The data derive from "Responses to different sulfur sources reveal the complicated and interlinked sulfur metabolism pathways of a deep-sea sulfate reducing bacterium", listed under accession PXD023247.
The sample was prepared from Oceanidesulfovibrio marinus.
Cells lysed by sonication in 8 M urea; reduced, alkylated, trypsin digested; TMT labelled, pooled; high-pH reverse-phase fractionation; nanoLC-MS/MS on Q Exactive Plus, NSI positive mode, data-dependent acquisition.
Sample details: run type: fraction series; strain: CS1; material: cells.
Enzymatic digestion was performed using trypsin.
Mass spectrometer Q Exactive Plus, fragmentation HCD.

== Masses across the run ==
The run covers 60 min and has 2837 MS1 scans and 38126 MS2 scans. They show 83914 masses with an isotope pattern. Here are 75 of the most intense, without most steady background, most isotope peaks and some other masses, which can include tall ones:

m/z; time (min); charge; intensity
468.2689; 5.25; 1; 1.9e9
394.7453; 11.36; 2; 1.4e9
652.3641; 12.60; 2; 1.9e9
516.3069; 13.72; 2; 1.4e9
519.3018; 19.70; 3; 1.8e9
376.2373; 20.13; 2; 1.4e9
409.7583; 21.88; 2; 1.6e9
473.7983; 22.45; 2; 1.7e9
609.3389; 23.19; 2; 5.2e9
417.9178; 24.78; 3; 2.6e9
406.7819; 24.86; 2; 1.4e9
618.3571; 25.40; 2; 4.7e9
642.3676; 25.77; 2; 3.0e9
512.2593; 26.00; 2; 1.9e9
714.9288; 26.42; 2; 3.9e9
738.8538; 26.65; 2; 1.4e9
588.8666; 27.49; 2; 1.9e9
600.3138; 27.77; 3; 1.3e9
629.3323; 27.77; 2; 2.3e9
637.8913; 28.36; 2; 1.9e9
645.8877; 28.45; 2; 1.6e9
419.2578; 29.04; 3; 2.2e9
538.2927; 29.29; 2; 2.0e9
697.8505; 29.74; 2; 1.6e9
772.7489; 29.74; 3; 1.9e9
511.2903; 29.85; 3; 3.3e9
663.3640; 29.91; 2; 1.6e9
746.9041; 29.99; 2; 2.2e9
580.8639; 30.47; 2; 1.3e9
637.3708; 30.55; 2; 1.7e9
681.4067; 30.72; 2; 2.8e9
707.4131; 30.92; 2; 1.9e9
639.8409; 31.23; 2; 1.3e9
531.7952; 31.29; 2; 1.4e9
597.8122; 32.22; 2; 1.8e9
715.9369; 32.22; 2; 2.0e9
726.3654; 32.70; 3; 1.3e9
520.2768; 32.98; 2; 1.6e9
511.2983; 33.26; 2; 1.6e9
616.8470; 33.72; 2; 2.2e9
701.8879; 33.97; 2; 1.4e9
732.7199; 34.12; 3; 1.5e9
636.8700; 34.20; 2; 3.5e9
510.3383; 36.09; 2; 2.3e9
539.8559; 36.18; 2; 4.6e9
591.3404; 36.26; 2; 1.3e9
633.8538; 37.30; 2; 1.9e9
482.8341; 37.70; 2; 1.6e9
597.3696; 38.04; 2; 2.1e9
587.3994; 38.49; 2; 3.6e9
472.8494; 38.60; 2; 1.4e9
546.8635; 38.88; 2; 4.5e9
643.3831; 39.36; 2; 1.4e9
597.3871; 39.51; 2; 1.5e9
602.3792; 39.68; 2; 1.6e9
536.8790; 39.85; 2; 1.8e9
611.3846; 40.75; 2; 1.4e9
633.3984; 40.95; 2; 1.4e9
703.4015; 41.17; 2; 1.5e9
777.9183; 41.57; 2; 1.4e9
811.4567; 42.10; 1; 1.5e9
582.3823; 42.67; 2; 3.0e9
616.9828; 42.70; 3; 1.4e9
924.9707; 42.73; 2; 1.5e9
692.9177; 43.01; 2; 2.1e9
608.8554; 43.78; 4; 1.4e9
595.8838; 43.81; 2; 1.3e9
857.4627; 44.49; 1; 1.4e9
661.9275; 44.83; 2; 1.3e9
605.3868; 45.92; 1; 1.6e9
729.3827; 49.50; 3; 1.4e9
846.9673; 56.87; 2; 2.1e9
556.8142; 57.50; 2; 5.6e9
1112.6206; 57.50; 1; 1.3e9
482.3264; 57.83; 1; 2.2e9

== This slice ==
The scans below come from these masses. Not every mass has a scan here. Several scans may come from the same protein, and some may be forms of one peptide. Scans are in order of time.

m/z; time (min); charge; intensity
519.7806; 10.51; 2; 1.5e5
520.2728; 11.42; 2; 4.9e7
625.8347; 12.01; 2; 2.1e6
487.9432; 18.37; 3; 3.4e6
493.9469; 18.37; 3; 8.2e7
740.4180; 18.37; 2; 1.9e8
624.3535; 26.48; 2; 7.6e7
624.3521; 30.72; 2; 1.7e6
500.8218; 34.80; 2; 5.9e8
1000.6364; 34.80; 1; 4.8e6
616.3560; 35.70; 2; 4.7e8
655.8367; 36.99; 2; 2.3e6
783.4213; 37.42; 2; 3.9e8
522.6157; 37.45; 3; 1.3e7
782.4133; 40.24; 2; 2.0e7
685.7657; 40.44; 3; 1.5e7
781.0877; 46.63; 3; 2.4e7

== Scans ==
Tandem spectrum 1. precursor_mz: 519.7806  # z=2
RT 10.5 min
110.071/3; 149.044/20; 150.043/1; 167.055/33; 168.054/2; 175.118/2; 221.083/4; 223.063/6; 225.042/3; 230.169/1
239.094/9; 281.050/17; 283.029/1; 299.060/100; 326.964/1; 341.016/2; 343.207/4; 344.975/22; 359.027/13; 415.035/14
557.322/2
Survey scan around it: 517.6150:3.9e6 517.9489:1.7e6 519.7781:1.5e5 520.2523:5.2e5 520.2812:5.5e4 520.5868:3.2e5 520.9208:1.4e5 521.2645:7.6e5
Ions assigned: 175.12 y1 +R; 230.17 intact tag
Proposed sequence: (+229.16)-QNSFASR
Chance of being right: 0.60
Also possible: none of these (prob. 0.40)
Protein: Type I-E CRISPR-associated protein Cas7/Cse4/CasC (cas7e, A0ABX6ND85), if the peptide is right

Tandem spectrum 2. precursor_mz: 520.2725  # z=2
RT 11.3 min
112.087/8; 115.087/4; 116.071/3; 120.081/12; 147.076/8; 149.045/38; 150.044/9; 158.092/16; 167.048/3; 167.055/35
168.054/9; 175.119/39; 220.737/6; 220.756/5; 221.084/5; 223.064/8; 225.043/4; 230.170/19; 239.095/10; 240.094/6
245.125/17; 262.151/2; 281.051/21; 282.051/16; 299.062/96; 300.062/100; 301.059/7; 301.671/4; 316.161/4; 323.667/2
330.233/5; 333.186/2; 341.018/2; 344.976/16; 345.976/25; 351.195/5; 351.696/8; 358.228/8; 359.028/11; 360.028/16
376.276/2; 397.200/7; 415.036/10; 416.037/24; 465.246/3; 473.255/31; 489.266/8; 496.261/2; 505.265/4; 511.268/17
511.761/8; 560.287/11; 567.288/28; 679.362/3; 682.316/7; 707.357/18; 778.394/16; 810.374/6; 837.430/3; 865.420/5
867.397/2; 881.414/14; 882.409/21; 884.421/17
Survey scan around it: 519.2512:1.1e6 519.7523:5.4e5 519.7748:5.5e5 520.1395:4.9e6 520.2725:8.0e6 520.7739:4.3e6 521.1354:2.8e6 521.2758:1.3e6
Ions assigned: 175.12 y1 +R; 262.15 y2 +S; 333.19 y3 +A; 567.29 y5 +SF; 682.32 y6 +N(+0.98); 358.23 b1 +(+229.16)-Q; 473.26 b2 +N(+0.98); 560.29 b3 +S; 707.36 b4 +F; 778.39 b5 +A; 865.42 b6 +S; 158.09 y1-17; 245.13 y2-17; 316.16 y3-17; 330.23 a1; 679.36 a4; 837.43 a6; 511.27 p-18^2+; 511.76 p-17^2+; 112.09 Imm-R-17; 120.08 Imm-F; 230.17 intact tag
Proposed sequence: (+229.16)-QN(+0.98)SFASR
Chance of being right: 0.99
Protein: Type I-E CRISPR-associated protein Cas7/Cse4/CasC (cas7e, A0ABX6ND85)

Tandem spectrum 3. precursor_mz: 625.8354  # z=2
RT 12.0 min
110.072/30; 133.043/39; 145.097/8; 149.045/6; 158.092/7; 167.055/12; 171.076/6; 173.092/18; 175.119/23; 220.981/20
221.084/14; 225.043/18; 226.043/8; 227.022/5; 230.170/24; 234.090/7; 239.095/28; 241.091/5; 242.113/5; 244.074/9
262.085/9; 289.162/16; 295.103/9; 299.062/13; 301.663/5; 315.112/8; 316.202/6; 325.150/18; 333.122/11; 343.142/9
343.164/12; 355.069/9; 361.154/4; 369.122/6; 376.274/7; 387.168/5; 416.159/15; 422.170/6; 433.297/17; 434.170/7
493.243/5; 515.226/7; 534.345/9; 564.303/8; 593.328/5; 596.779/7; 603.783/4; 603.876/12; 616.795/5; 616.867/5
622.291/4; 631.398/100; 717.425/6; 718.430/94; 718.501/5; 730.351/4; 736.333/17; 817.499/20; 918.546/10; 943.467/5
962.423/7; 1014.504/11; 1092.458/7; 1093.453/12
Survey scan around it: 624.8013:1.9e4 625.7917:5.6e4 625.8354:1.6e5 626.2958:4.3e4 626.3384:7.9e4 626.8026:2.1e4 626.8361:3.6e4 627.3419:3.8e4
Ions assigned: 376.27 y1 +K(+229.16); 433.30 y2 +G; 534.35 y3 +T; 631.40 y4 +P; 718.43 y5 +S; 817.50 y6 +V; 918.55 y7 +T; 173.09 b2 +TA; 333.12 b3 +C(+57.02); 434.17 b4 +T; 315.11 b3-18; 416.16 b4-18; 515.23 b5-18; 145.10 a2; 343.14 internal C(+57.02)TV-18; 343.16 internal SPTG; 361.15 internal C(+57.02)TV; 133.04 Imm-C(cam); 230.17 intact tag
Proposed sequence: TAC(+57.02)TVSPTGK(+229.16)
Chance of being right: 0.99
Protein: Type I-E CRISPR-associated protein Cas7/Cse4/CasC (cas7e, A0ABX6ND85)

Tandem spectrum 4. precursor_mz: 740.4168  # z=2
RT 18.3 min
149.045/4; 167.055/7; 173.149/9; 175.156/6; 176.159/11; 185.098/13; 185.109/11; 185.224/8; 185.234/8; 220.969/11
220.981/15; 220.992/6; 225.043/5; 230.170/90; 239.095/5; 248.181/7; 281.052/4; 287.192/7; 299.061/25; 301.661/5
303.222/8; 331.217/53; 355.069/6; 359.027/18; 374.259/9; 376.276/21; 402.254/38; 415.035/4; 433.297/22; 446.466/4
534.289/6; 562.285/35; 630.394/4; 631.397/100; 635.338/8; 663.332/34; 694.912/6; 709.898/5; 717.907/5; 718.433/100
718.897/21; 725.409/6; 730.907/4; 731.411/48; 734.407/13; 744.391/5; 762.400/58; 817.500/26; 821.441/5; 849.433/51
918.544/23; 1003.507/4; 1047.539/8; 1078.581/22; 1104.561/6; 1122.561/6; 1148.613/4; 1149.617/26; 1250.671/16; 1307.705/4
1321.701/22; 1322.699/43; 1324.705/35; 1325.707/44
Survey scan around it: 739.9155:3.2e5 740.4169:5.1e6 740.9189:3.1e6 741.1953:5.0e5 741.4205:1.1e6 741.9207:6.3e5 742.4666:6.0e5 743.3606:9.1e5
Relative to scan 3, this peptide measures about 229.16 Da heavier. Shared peaks include that scan's y1, y2, y4, y5, y6 and y7. Moved by the same mass: that scan's b2 to 402.25, b3 to 562.29, b4 to 663.33.
Ions assigned: 376.28 y1 +K(+229.16); 433.30 y2 +G; 631.40 y4 +PT; 718.43 y5 +S; 817.50 y6 +V; 918.54 y7 +T; 1078.58 y8 +C(+57.02); 1149.62 y9 +A; 331.22 b1 +(+229.16)-T; 402.25 b2 +A; 562.29 b3 +C(+57.02); 663.33 b4 +T; 762.40 b5 +V; 849.43 b6 +S; 1047.54 b8 +PT; 1104.56 b9 +G; 744.39 b5-18; 303.22 a1; 374.26 a2; 534.29 a3; 635.34 a4; 734.41 a5; 821.44 a6; 731.41 p-18^2+; 230.17 intact tag
Proposed sequence: (+229.16)-TAC(+57.02)TVSPTGK(+229.16)
Chance of being right: 0.99
Protein: Type I-E CRISPR-associated protein Cas7/Cse4/CasC (cas7e, A0ABX6ND85)

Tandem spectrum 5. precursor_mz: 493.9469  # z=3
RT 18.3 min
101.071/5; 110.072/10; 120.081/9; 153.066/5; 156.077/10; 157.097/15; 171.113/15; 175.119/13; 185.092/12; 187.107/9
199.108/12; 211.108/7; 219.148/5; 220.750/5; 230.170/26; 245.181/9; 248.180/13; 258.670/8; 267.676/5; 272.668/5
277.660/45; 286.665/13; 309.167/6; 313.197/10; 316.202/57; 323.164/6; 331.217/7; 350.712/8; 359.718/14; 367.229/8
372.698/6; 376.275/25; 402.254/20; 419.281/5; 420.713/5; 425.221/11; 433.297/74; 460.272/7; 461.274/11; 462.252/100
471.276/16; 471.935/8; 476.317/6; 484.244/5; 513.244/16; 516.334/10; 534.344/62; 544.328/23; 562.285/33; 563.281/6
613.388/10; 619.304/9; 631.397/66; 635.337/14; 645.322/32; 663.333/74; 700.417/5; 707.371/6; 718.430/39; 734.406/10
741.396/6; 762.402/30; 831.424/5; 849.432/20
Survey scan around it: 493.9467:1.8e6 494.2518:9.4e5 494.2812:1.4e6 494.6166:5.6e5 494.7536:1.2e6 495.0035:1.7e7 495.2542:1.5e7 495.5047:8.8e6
The same neutral mass as scan 4, at another charge and at about the same time. Shared peaks include scan 4's b3, b4, b5, b6, y1, y2, y4 and y5.
Ions assigned: 376.28 y1 +K(+229.16); 433.30 y2 +G; 534.34 y3 +T; 267.68 y3^2+; 631.40 y4 +P; 316.20 y4^2+; 718.43 y5 +S; 359.72 y5^2+; 331.22 b1 +(+229.16)-T; 402.25 b2 +A; 562.29 b3 +C(+57.02); 663.33 b4 +T; 762.40 b5 +V; 849.43 b6 +S; 516.33 y3-18; 258.67 y3-18^2+; 613.39 y4-18; 700.42 y5-18; 350.71 y5-18^2+; 645.32 b4-18; 831.42 b6-18; 635.34 a4; 734.41 a5; 157.10 internal SP-28; 171.11 internal PT-28; 185.09 internal SP; 187.11 internal VS; 199.11 internal PT; 230.17 intact tag
Proposed sequence: (+229.16)-TAC(+57.02)TVSPTGK(+229.16)
Chance of being right: 0.99
Protein: Type I-E CRISPR-associated protein Cas7/Cse4/CasC (cas7e, A0ABX6ND85)

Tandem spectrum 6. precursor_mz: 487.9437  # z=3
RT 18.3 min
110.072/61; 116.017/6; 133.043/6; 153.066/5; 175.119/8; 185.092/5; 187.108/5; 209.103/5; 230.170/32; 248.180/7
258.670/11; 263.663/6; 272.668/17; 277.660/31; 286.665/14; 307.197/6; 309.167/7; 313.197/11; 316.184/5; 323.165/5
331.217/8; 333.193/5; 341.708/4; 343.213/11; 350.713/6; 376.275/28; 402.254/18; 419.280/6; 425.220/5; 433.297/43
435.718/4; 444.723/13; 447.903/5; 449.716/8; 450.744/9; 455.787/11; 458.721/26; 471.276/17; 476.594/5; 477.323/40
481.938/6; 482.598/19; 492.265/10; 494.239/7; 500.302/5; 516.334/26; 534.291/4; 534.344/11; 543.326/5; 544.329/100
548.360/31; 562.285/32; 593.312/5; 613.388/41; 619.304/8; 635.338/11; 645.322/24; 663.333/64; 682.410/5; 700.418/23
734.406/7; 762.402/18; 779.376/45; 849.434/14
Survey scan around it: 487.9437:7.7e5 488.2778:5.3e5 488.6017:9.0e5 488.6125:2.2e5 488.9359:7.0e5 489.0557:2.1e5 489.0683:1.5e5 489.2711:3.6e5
Compared with scan 5, this peptide measures about 18.01 Da lighter. Shared peaks include scan 5's b1, b2, b3, b4, b5, b6, y1 and y2. Moved by the same mass, divided by the ion's charge: scan 5's y3 to 516.33, y3^2+ to 258.67, y4 to 613.39, y4^2+ to 307.20, y5 to 700.42.
Ions assigned: 376.28 y1 +K(+229.16); 433.30 y2 +G; 516.33 y3 +T(-18.01); 258.67 y3^2+; 613.39 y4 +P; 307.20 y4^2+; 700.42 y5 +S; 350.71 y5^2+; 331.22 b1 +(+229.16)-T; 402.25 b2 +A; 562.29 b3 +C(+57.02); 663.33 b4 +T; 762.40 b5 +V; 849.43 b6 +S; 682.41 y5-18; 341.71 y5-18^2+; 645.32 b4-18; 534.29 a3; 635.34 a4; 734.41 a5; 481.94 p-18^3+; 133.04 Imm-C(cam); 230.17 intact tag
Proposed sequence: (+229.16)-TAC(+57.02)TVSPT(-18.01)GK(+229.16)
Chance of being right: 0.90
Protein: Type I-E CRISPR-associated protein Cas7/Cse4/CasC (cas7e, A0ABX6ND85)

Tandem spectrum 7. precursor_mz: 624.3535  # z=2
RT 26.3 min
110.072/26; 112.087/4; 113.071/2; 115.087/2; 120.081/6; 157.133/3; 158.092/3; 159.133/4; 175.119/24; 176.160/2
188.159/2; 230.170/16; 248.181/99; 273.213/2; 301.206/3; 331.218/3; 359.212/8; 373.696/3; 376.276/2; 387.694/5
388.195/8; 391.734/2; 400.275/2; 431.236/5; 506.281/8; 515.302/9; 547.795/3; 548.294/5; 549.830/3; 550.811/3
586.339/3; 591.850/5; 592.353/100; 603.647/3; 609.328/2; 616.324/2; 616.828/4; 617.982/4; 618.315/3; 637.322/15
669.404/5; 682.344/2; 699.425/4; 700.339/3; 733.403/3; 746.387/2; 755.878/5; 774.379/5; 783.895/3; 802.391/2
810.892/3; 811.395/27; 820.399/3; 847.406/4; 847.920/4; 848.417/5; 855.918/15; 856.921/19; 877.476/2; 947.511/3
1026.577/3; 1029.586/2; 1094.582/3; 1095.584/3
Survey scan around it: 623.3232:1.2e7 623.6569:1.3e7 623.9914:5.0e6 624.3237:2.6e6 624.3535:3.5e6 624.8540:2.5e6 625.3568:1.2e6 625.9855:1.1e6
Ions assigned: 175.12 y1 +R; 733.40 y6; 301.21 b1 +(+229.16)-A; 400.28 b2 +V; 515.30 b3 +D; 586.34 b4 +A; 699.43 b5 +L; 158.09 y1-17; 669.40 y6-64; 273.21 a1; 592.35 p-64^2+; 112.09 Imm-R-17; 230.17 intact tag
Proposed sequence: (+229.16)-AVDALM(+15.99)QVR
Chance of being right: 0.90
Protein: Type I-E CRISPR-associated protein Cas7/Cse4/CasC (cas7e, A0ABX6ND85)

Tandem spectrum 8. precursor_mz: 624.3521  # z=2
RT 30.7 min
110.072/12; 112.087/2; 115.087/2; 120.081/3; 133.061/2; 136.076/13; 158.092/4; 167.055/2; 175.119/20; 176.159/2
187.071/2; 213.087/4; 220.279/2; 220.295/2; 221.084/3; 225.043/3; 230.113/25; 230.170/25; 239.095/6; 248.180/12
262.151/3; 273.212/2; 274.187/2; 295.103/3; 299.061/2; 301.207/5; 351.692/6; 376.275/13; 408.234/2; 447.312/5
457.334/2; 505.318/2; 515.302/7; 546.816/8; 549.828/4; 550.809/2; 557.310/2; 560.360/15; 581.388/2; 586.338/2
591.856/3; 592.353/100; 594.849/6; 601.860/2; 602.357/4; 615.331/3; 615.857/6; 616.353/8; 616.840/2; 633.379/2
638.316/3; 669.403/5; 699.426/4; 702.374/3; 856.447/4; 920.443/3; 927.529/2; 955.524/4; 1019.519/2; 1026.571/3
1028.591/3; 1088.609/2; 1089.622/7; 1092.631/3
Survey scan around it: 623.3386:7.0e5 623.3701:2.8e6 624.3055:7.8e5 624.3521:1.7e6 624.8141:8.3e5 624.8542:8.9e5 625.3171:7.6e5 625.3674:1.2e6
The same precursor as scan 7, but 4 min later. Shared peaks include scan 7's b1, b3, b4, b5 and y1.
Ions assigned: 175.12 y1 +R; 274.19 y2 +V; 301.21 b1 +(+229.16)-A; 515.30 b3 +VD; 586.34 b4 +A; 699.43 b5 +L; 158.09 y1-17; 669.40 y6-64; 273.21 a1; 592.35 p-64^2+; 112.09 Imm-R-17; 230.17 intact tag
Proposed sequence: (+229.16)-AVDALM(+15.99)QVR
Chance of being right: 0.90
Protein: Type I-E CRISPR-associated protein Cas7/Cse4/CasC (cas7e, A0ABX6ND85)

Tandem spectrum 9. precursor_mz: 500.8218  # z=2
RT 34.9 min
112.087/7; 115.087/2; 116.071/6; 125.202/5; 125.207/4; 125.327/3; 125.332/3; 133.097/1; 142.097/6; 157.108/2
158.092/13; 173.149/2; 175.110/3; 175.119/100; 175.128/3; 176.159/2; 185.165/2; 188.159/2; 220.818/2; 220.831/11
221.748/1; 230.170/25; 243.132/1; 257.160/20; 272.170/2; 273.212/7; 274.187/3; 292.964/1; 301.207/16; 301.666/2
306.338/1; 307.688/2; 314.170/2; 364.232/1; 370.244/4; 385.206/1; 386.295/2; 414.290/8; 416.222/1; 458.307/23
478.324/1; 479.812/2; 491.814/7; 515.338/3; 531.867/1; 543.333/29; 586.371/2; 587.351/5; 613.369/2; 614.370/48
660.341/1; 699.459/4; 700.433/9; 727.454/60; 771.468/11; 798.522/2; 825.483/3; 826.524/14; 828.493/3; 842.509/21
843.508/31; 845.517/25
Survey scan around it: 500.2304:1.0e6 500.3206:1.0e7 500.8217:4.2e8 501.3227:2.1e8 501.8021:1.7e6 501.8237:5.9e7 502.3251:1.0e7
Ions assigned: 175.12 y1 +R; 274.19 y2 +V; 458.31 y4 +AL; 587.35 y5 +E; 700.43 y6 +L; 301.21 b1 +(+229.16)-A; 414.29 b2 +L; 543.33 b3 +E; 614.37 b4 +A; 727.45 b5 +L; 826.52 b6 +V; 157.11 y1-18; 158.09 y1-17; 257.16 y2-17; 370.24 y3-17; 273.21 a1; 386.30 a2; 515.34 a3; 586.37 a4; 699.46 a5; 798.52 a6; 491.81 p-18^2+; 243.13 internal LE; 314.17 internal LEA; 112.09 Imm-R-17; 230.17 intact tag
Proposed sequence: (+229.16)-ALEALVR
Chance of being right: 0.99
Protein: Type I-E CRISPR-associated protein Cas7/Cse4/CasC (cas7e, A0ABX6ND85)

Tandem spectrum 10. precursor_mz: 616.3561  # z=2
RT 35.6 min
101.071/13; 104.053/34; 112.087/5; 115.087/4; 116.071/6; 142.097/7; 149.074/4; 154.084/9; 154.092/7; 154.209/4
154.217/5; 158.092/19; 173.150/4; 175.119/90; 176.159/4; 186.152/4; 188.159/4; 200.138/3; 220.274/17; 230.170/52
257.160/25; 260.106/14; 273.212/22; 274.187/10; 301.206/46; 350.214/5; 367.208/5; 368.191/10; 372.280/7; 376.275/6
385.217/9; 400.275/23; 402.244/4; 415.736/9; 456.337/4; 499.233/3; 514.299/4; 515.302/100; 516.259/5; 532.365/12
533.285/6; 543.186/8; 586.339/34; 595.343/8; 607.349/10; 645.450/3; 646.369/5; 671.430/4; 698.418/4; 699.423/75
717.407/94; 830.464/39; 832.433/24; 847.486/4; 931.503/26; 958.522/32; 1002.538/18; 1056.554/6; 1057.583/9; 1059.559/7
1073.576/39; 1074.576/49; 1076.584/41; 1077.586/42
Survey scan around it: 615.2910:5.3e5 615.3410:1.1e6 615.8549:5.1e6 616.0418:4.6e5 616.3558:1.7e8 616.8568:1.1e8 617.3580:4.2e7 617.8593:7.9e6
Relative to scan 8, this peptide measures about 15.99 Da lighter. The peaks in common include that scan's b1, b3, b4, b5, y1 and y2.
Ions assigned: 175.12 y1 +R; 274.19 y2 +V; 402.24 y3 +Q; 533.29 y4 +M; 646.37 y5 +L; 717.41 y6 +A; 832.43 y7 +D; 931.50 y8 +V; 301.21 b1 +(+229.16)-A; 400.28 b2 +V; 515.30 b3 +D; 586.34 b4 +A; 699.42 b5 +L; 830.46 b6 +M; 958.52 b7 +Q; 1057.58 b8 +V; 158.09 y1-17; 257.16 y2-17; 385.22 y3-17; 516.26 y4-17; 273.21 a1; 372.28 a2; 671.43 a5; 607.35 p-18^2+; 260.11 internal MQ; 101.07 Imm-Q; 104.05 Imm-M; 112.09 Imm-R-17; 230.17 intact tag
Proposed sequence: (+229.16)-AVDALMQVR
Chance of being right: 0.99
Protein: Type I-E CRISPR-associated protein Cas7/Cse4/CasC (cas7e, A0ABX6ND85)

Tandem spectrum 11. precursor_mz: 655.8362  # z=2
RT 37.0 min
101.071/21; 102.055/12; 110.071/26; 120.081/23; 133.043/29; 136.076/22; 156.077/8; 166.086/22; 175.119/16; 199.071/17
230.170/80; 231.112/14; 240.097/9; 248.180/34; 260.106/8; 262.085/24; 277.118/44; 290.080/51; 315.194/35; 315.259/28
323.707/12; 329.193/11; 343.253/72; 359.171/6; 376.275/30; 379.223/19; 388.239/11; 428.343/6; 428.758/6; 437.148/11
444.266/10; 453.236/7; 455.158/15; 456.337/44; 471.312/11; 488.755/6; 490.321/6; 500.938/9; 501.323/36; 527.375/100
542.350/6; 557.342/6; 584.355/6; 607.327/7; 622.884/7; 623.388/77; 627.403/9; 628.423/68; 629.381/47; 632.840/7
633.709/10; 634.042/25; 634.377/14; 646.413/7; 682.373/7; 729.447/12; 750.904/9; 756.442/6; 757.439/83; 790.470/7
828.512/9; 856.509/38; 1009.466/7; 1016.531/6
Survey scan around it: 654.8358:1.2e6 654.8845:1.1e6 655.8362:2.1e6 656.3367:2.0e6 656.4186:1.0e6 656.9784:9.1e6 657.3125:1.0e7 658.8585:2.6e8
Ions assigned: 166.09 y1 +F; 455.16 y3 +C(+57.02)E; 388.24 b2 +(+229.16)-GT; 501.32 b3 +L; 629.38 b4 +Q; 757.44 b5 +Q; 856.51 b6 +V; 1016.53 b7 +C(+57.02); 277.12 y2-18; 437.15 y3-18; 729.45 a5; 828.51 a6; 101.07 Imm-Q; 102.06 Imm-E; 120.08 Imm-F; 133.04 Imm-C(cam); 230.17 intact tag
Proposed sequence: (+229.16)-GTLQQVC(+57.02)EF
Chance of being right: 0.99
Protein: Type I-E CRISPR-associated protein Cas7/Cse4/CasC (cas7e, A0ABX6ND85)

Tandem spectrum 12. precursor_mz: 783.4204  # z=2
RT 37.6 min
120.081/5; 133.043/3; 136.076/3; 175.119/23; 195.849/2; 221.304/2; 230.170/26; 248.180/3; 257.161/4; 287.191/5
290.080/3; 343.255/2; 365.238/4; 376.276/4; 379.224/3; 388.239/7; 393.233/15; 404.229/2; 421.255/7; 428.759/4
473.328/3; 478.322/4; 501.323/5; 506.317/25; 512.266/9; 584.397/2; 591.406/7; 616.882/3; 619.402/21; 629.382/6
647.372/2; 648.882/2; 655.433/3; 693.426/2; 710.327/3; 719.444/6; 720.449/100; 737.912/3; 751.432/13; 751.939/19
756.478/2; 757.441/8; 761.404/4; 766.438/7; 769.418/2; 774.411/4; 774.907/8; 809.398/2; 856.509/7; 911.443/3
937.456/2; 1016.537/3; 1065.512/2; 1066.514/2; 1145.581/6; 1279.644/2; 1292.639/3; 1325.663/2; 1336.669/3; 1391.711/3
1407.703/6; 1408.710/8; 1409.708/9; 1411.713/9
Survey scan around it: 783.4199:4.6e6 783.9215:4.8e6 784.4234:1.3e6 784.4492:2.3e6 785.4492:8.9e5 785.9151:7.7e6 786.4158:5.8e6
Compared with scan 11, the neutral mass is about 255.17 Da heavier. The peaks in common include that scan's b2, b3, b4, b5, b6 and b7. Shifted by that mass: that scan's y1 to 421.26 (y3 here), y3 to 710.33 (y5 here).
Ions assigned: 175.12 y1 +R; 421.26 y3 +FV; 710.33 y5 +C(+57.02)E; 809.40 y6 +V; 937.46 y7 +Q; 1065.51 y8 +Q; 1279.64 y10 +TL; 287.19 b1 +(+229.16)-G; 388.24 b2 +T; 501.32 b3 +L; 629.38 b4 +Q; 757.44 b5 +Q; 856.51 b6 +V; 1016.54 b7 +C(+57.02); 1145.58 b8 +E; 1292.64 b9 +F; 1391.71 b10 +V; 257.16 y2-17; 404.23 y3-17; 473.33 a3; 774.41 p-18^2+; 774.91 p-17^2+; 120.08 Imm-F; 133.04 Imm-C(cam); 230.17 intact tag; 1066.51 y8 isotope
Proposed sequence: (+229.16)-GTLQQVC(+57.02)EFVR
Chance of being right: 0.99
Protein: Type I-E CRISPR-associated protein Cas7/Cse4/CasC (cas7e, A0ABX6ND85)

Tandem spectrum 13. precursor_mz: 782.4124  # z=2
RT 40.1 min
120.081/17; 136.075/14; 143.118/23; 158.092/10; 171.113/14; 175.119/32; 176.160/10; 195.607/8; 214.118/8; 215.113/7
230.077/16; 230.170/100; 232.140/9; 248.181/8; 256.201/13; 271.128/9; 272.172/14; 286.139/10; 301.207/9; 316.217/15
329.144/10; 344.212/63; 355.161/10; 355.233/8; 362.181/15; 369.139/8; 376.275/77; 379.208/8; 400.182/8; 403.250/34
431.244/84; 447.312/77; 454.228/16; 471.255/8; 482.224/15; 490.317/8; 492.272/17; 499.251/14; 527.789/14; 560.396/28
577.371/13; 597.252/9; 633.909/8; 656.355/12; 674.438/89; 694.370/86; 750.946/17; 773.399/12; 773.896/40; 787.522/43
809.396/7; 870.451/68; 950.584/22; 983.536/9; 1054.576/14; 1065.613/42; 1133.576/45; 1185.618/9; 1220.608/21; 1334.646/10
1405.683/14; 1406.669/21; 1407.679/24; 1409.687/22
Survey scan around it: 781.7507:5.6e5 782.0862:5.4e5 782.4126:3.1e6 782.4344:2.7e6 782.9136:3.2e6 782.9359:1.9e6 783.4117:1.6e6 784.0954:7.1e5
Ions assigned: 175.12 y1 +R; 232.14 y2 +G; 379.21 y3 +F; 694.37 y6 +IAM; 809.40 y7 +D; 1133.58 y11; 1220.61 y12 +S; 344.21 b1 +(+229.16)-N; 431.24 b2 +S; 656.36 b5 +PGA; 870.45 b7 +VD; 983.54 b8 +I; 1054.58 b9 +A; 1185.62 b10 +M; 158.09 y1-17; 215.11 y2-17; 362.18 y3-17; 316.22 a1; 403.25 a2; 773.40 p-18^2+; 773.90 p-17^2+; 143.12 internal AV-28; 171.11 internal AV; 286.14 internal AVD; 120.08 Imm-F; 230.17 intact tag
Proposed sequence: (+229.16)-NSPGAVDIAMFGR
Chance of being right: 0.99
Protein: Type I-E CRISPR-associated protein Cas7/Cse4/CasC (cas7e, A0ABX6ND85)

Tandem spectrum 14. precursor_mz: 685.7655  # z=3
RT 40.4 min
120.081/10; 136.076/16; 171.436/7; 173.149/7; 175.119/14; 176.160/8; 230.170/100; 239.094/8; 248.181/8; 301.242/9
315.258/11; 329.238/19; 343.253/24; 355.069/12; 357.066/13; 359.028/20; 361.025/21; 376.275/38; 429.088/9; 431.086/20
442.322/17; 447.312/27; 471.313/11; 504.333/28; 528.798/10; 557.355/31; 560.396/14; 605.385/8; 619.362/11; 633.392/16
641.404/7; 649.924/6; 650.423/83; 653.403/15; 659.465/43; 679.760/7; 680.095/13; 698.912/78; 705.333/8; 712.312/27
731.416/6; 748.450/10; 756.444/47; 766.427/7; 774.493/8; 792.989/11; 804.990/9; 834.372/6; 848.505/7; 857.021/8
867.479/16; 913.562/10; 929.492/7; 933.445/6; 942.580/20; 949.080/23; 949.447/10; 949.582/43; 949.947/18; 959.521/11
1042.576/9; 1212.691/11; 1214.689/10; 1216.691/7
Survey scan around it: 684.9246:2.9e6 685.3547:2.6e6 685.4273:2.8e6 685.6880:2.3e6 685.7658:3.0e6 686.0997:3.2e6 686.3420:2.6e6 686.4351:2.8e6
Ions assigned: 376.28 y1 +K(+229.16); 447.31 y2 +A; 560.40 y3 +L; 659.47 y4 +V; 774.49 y5 +D; 942.58 y7 +PA; 650.42 y8^2+ +K(+229.16); 792.99 y11^2+ +GID; 857.02 y12^2+ +Q; 343.25 b1 +(+229.16)-L; 471.31 b2 +Q; 756.44 b5 +GID; 557.36 b6^2+ +K(+229.16); 641.40 b8^2+ +PA; 698.91 b9^2+ +D; 748.45 b10^2+ +V; 804.99 b11^2+ +L; 848.51 y12-17^2+; 315.26 a1; 679.76 p-18^3+; 230.17 intact tag; 680.10 p-18^3+ isotope
Proposed sequence: (+229.16)-LQGIDK(+229.16)PADVLAK(+229.16)
Chance of being right: 0.99
Protein: Type I-E CRISPR-associated protein Cas7/Cse4/CasC (cas7e, A0ABX6ND85)

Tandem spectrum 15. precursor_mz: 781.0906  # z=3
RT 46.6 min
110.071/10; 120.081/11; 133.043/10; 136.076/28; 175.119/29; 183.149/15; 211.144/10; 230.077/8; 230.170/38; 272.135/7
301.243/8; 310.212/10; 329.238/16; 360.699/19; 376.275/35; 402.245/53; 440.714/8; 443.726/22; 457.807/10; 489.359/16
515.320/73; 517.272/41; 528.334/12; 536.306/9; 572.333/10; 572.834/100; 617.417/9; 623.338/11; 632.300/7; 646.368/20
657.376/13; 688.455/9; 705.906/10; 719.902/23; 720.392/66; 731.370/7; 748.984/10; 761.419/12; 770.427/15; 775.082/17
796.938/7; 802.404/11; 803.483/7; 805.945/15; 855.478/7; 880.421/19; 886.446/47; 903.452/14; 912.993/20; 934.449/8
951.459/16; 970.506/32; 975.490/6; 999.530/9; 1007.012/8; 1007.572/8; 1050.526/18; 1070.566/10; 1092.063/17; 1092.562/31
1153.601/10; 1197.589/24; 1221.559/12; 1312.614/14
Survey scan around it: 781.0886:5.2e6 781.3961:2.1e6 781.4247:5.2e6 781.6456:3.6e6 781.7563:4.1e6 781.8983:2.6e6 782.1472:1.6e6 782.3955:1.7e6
Ions assigned: 175.12 y1 +R; 402.25 y3 +LN; 517.27 y4 +D; 632.30 y5 +D; 731.37 y6 +V; 802.40 y7 +A; 903.45 y8 +T; 1050.53 y9 +F; 1197.59 y10 +F; 1312.61 y11 +D; 1007.01 y15^2+; 329.24 b1 +(+229.16)-V; 457.81 b4^2+ +VK(+229.16)E; 515.32 b5^2+ +D; 572.83 b6^2+ +D; 646.37 b7^2+ +F; 719.90 b8^2+ +F; 770.43 b9^2+ +T; 805.95 b10^2+ +A; 855.48 b11^2+ +V; 912.99 b12^2+ +D; 970.51 b13^2+ +D; 272.14 y2-17; 761.42 b9-18^2+; 796.94 b10-18^2+; 301.24 a1; 775.08 p-18^3+; 120.08 Imm-F; 230.17 intact tag
Proposed sequence: (+229.16)-VVK(+229.16)EDDFFTAVDDLNR
Chance of being right: 0.99
Protein: Type I-E CRISPR-associated protein Cas7/Cse4/CasC (cas7e, A0ABX6ND85)

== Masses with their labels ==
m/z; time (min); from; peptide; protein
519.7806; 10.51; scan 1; (+229.16)-QNSFASR (uncertain); cas7e, if the peptide is right
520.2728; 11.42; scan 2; (+229.16)-QN(+0.98)SFASR; cas7e
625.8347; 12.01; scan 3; TAC(+57.02)TVSPTGK(+229.16); cas7e
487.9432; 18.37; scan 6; (+229.16)-TAC(+57.02)TVSPT(-18.01)GK(+229.16); cas7e
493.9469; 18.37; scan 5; (+229.16)-TAC(+57.02)TVSPTGK(+229.16); cas7e
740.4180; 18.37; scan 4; (+229.16)-TAC(+57.02)TVSPTGK(+229.16); cas7e
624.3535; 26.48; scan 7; (+229.16)-AVDALM(+15.99)QVR; cas7e
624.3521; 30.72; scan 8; (+229.16)-AVDALM(+15.99)QVR; cas7e
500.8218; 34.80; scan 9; (+229.16)-ALEALVR; cas7e
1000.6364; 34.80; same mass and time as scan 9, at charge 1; (+229.16)-ALEALVR; cas7e
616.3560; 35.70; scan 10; (+229.16)-AVDALMQVR; cas7e
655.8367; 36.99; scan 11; (+229.16)-GTLQQVC(+57.02)EF; cas7e
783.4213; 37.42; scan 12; (+229.16)-GTLQQVC(+57.02)EFVR; cas7e
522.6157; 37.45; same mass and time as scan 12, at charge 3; (+229.16)-GTLQQVC(+57.02)EFVR; cas7e
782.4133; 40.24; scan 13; (+229.16)-NSPGAVDIAMFGR; cas7e
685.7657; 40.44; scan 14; (+229.16)-LQGIDK(+229.16)PADVLAK(+229.16); cas7e
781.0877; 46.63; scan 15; (+229.16)-VVK(+229.16)EDDFFTAVDDLNR; cas7e

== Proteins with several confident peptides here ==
- Scans 2, 3, 4, 5, 6, 7, 8, 9, 10, 11, 12, 13, 14 and 15: 9 peptides of Type I-E CRISPR-associated protein Cas7/Cse4/CasC (cas7e, A0ABX6ND85). These scans cover residues 192-204, 229-244, 287-310, 333-354 and 379-389 of its 390 residues. Scan 1 may belong here too.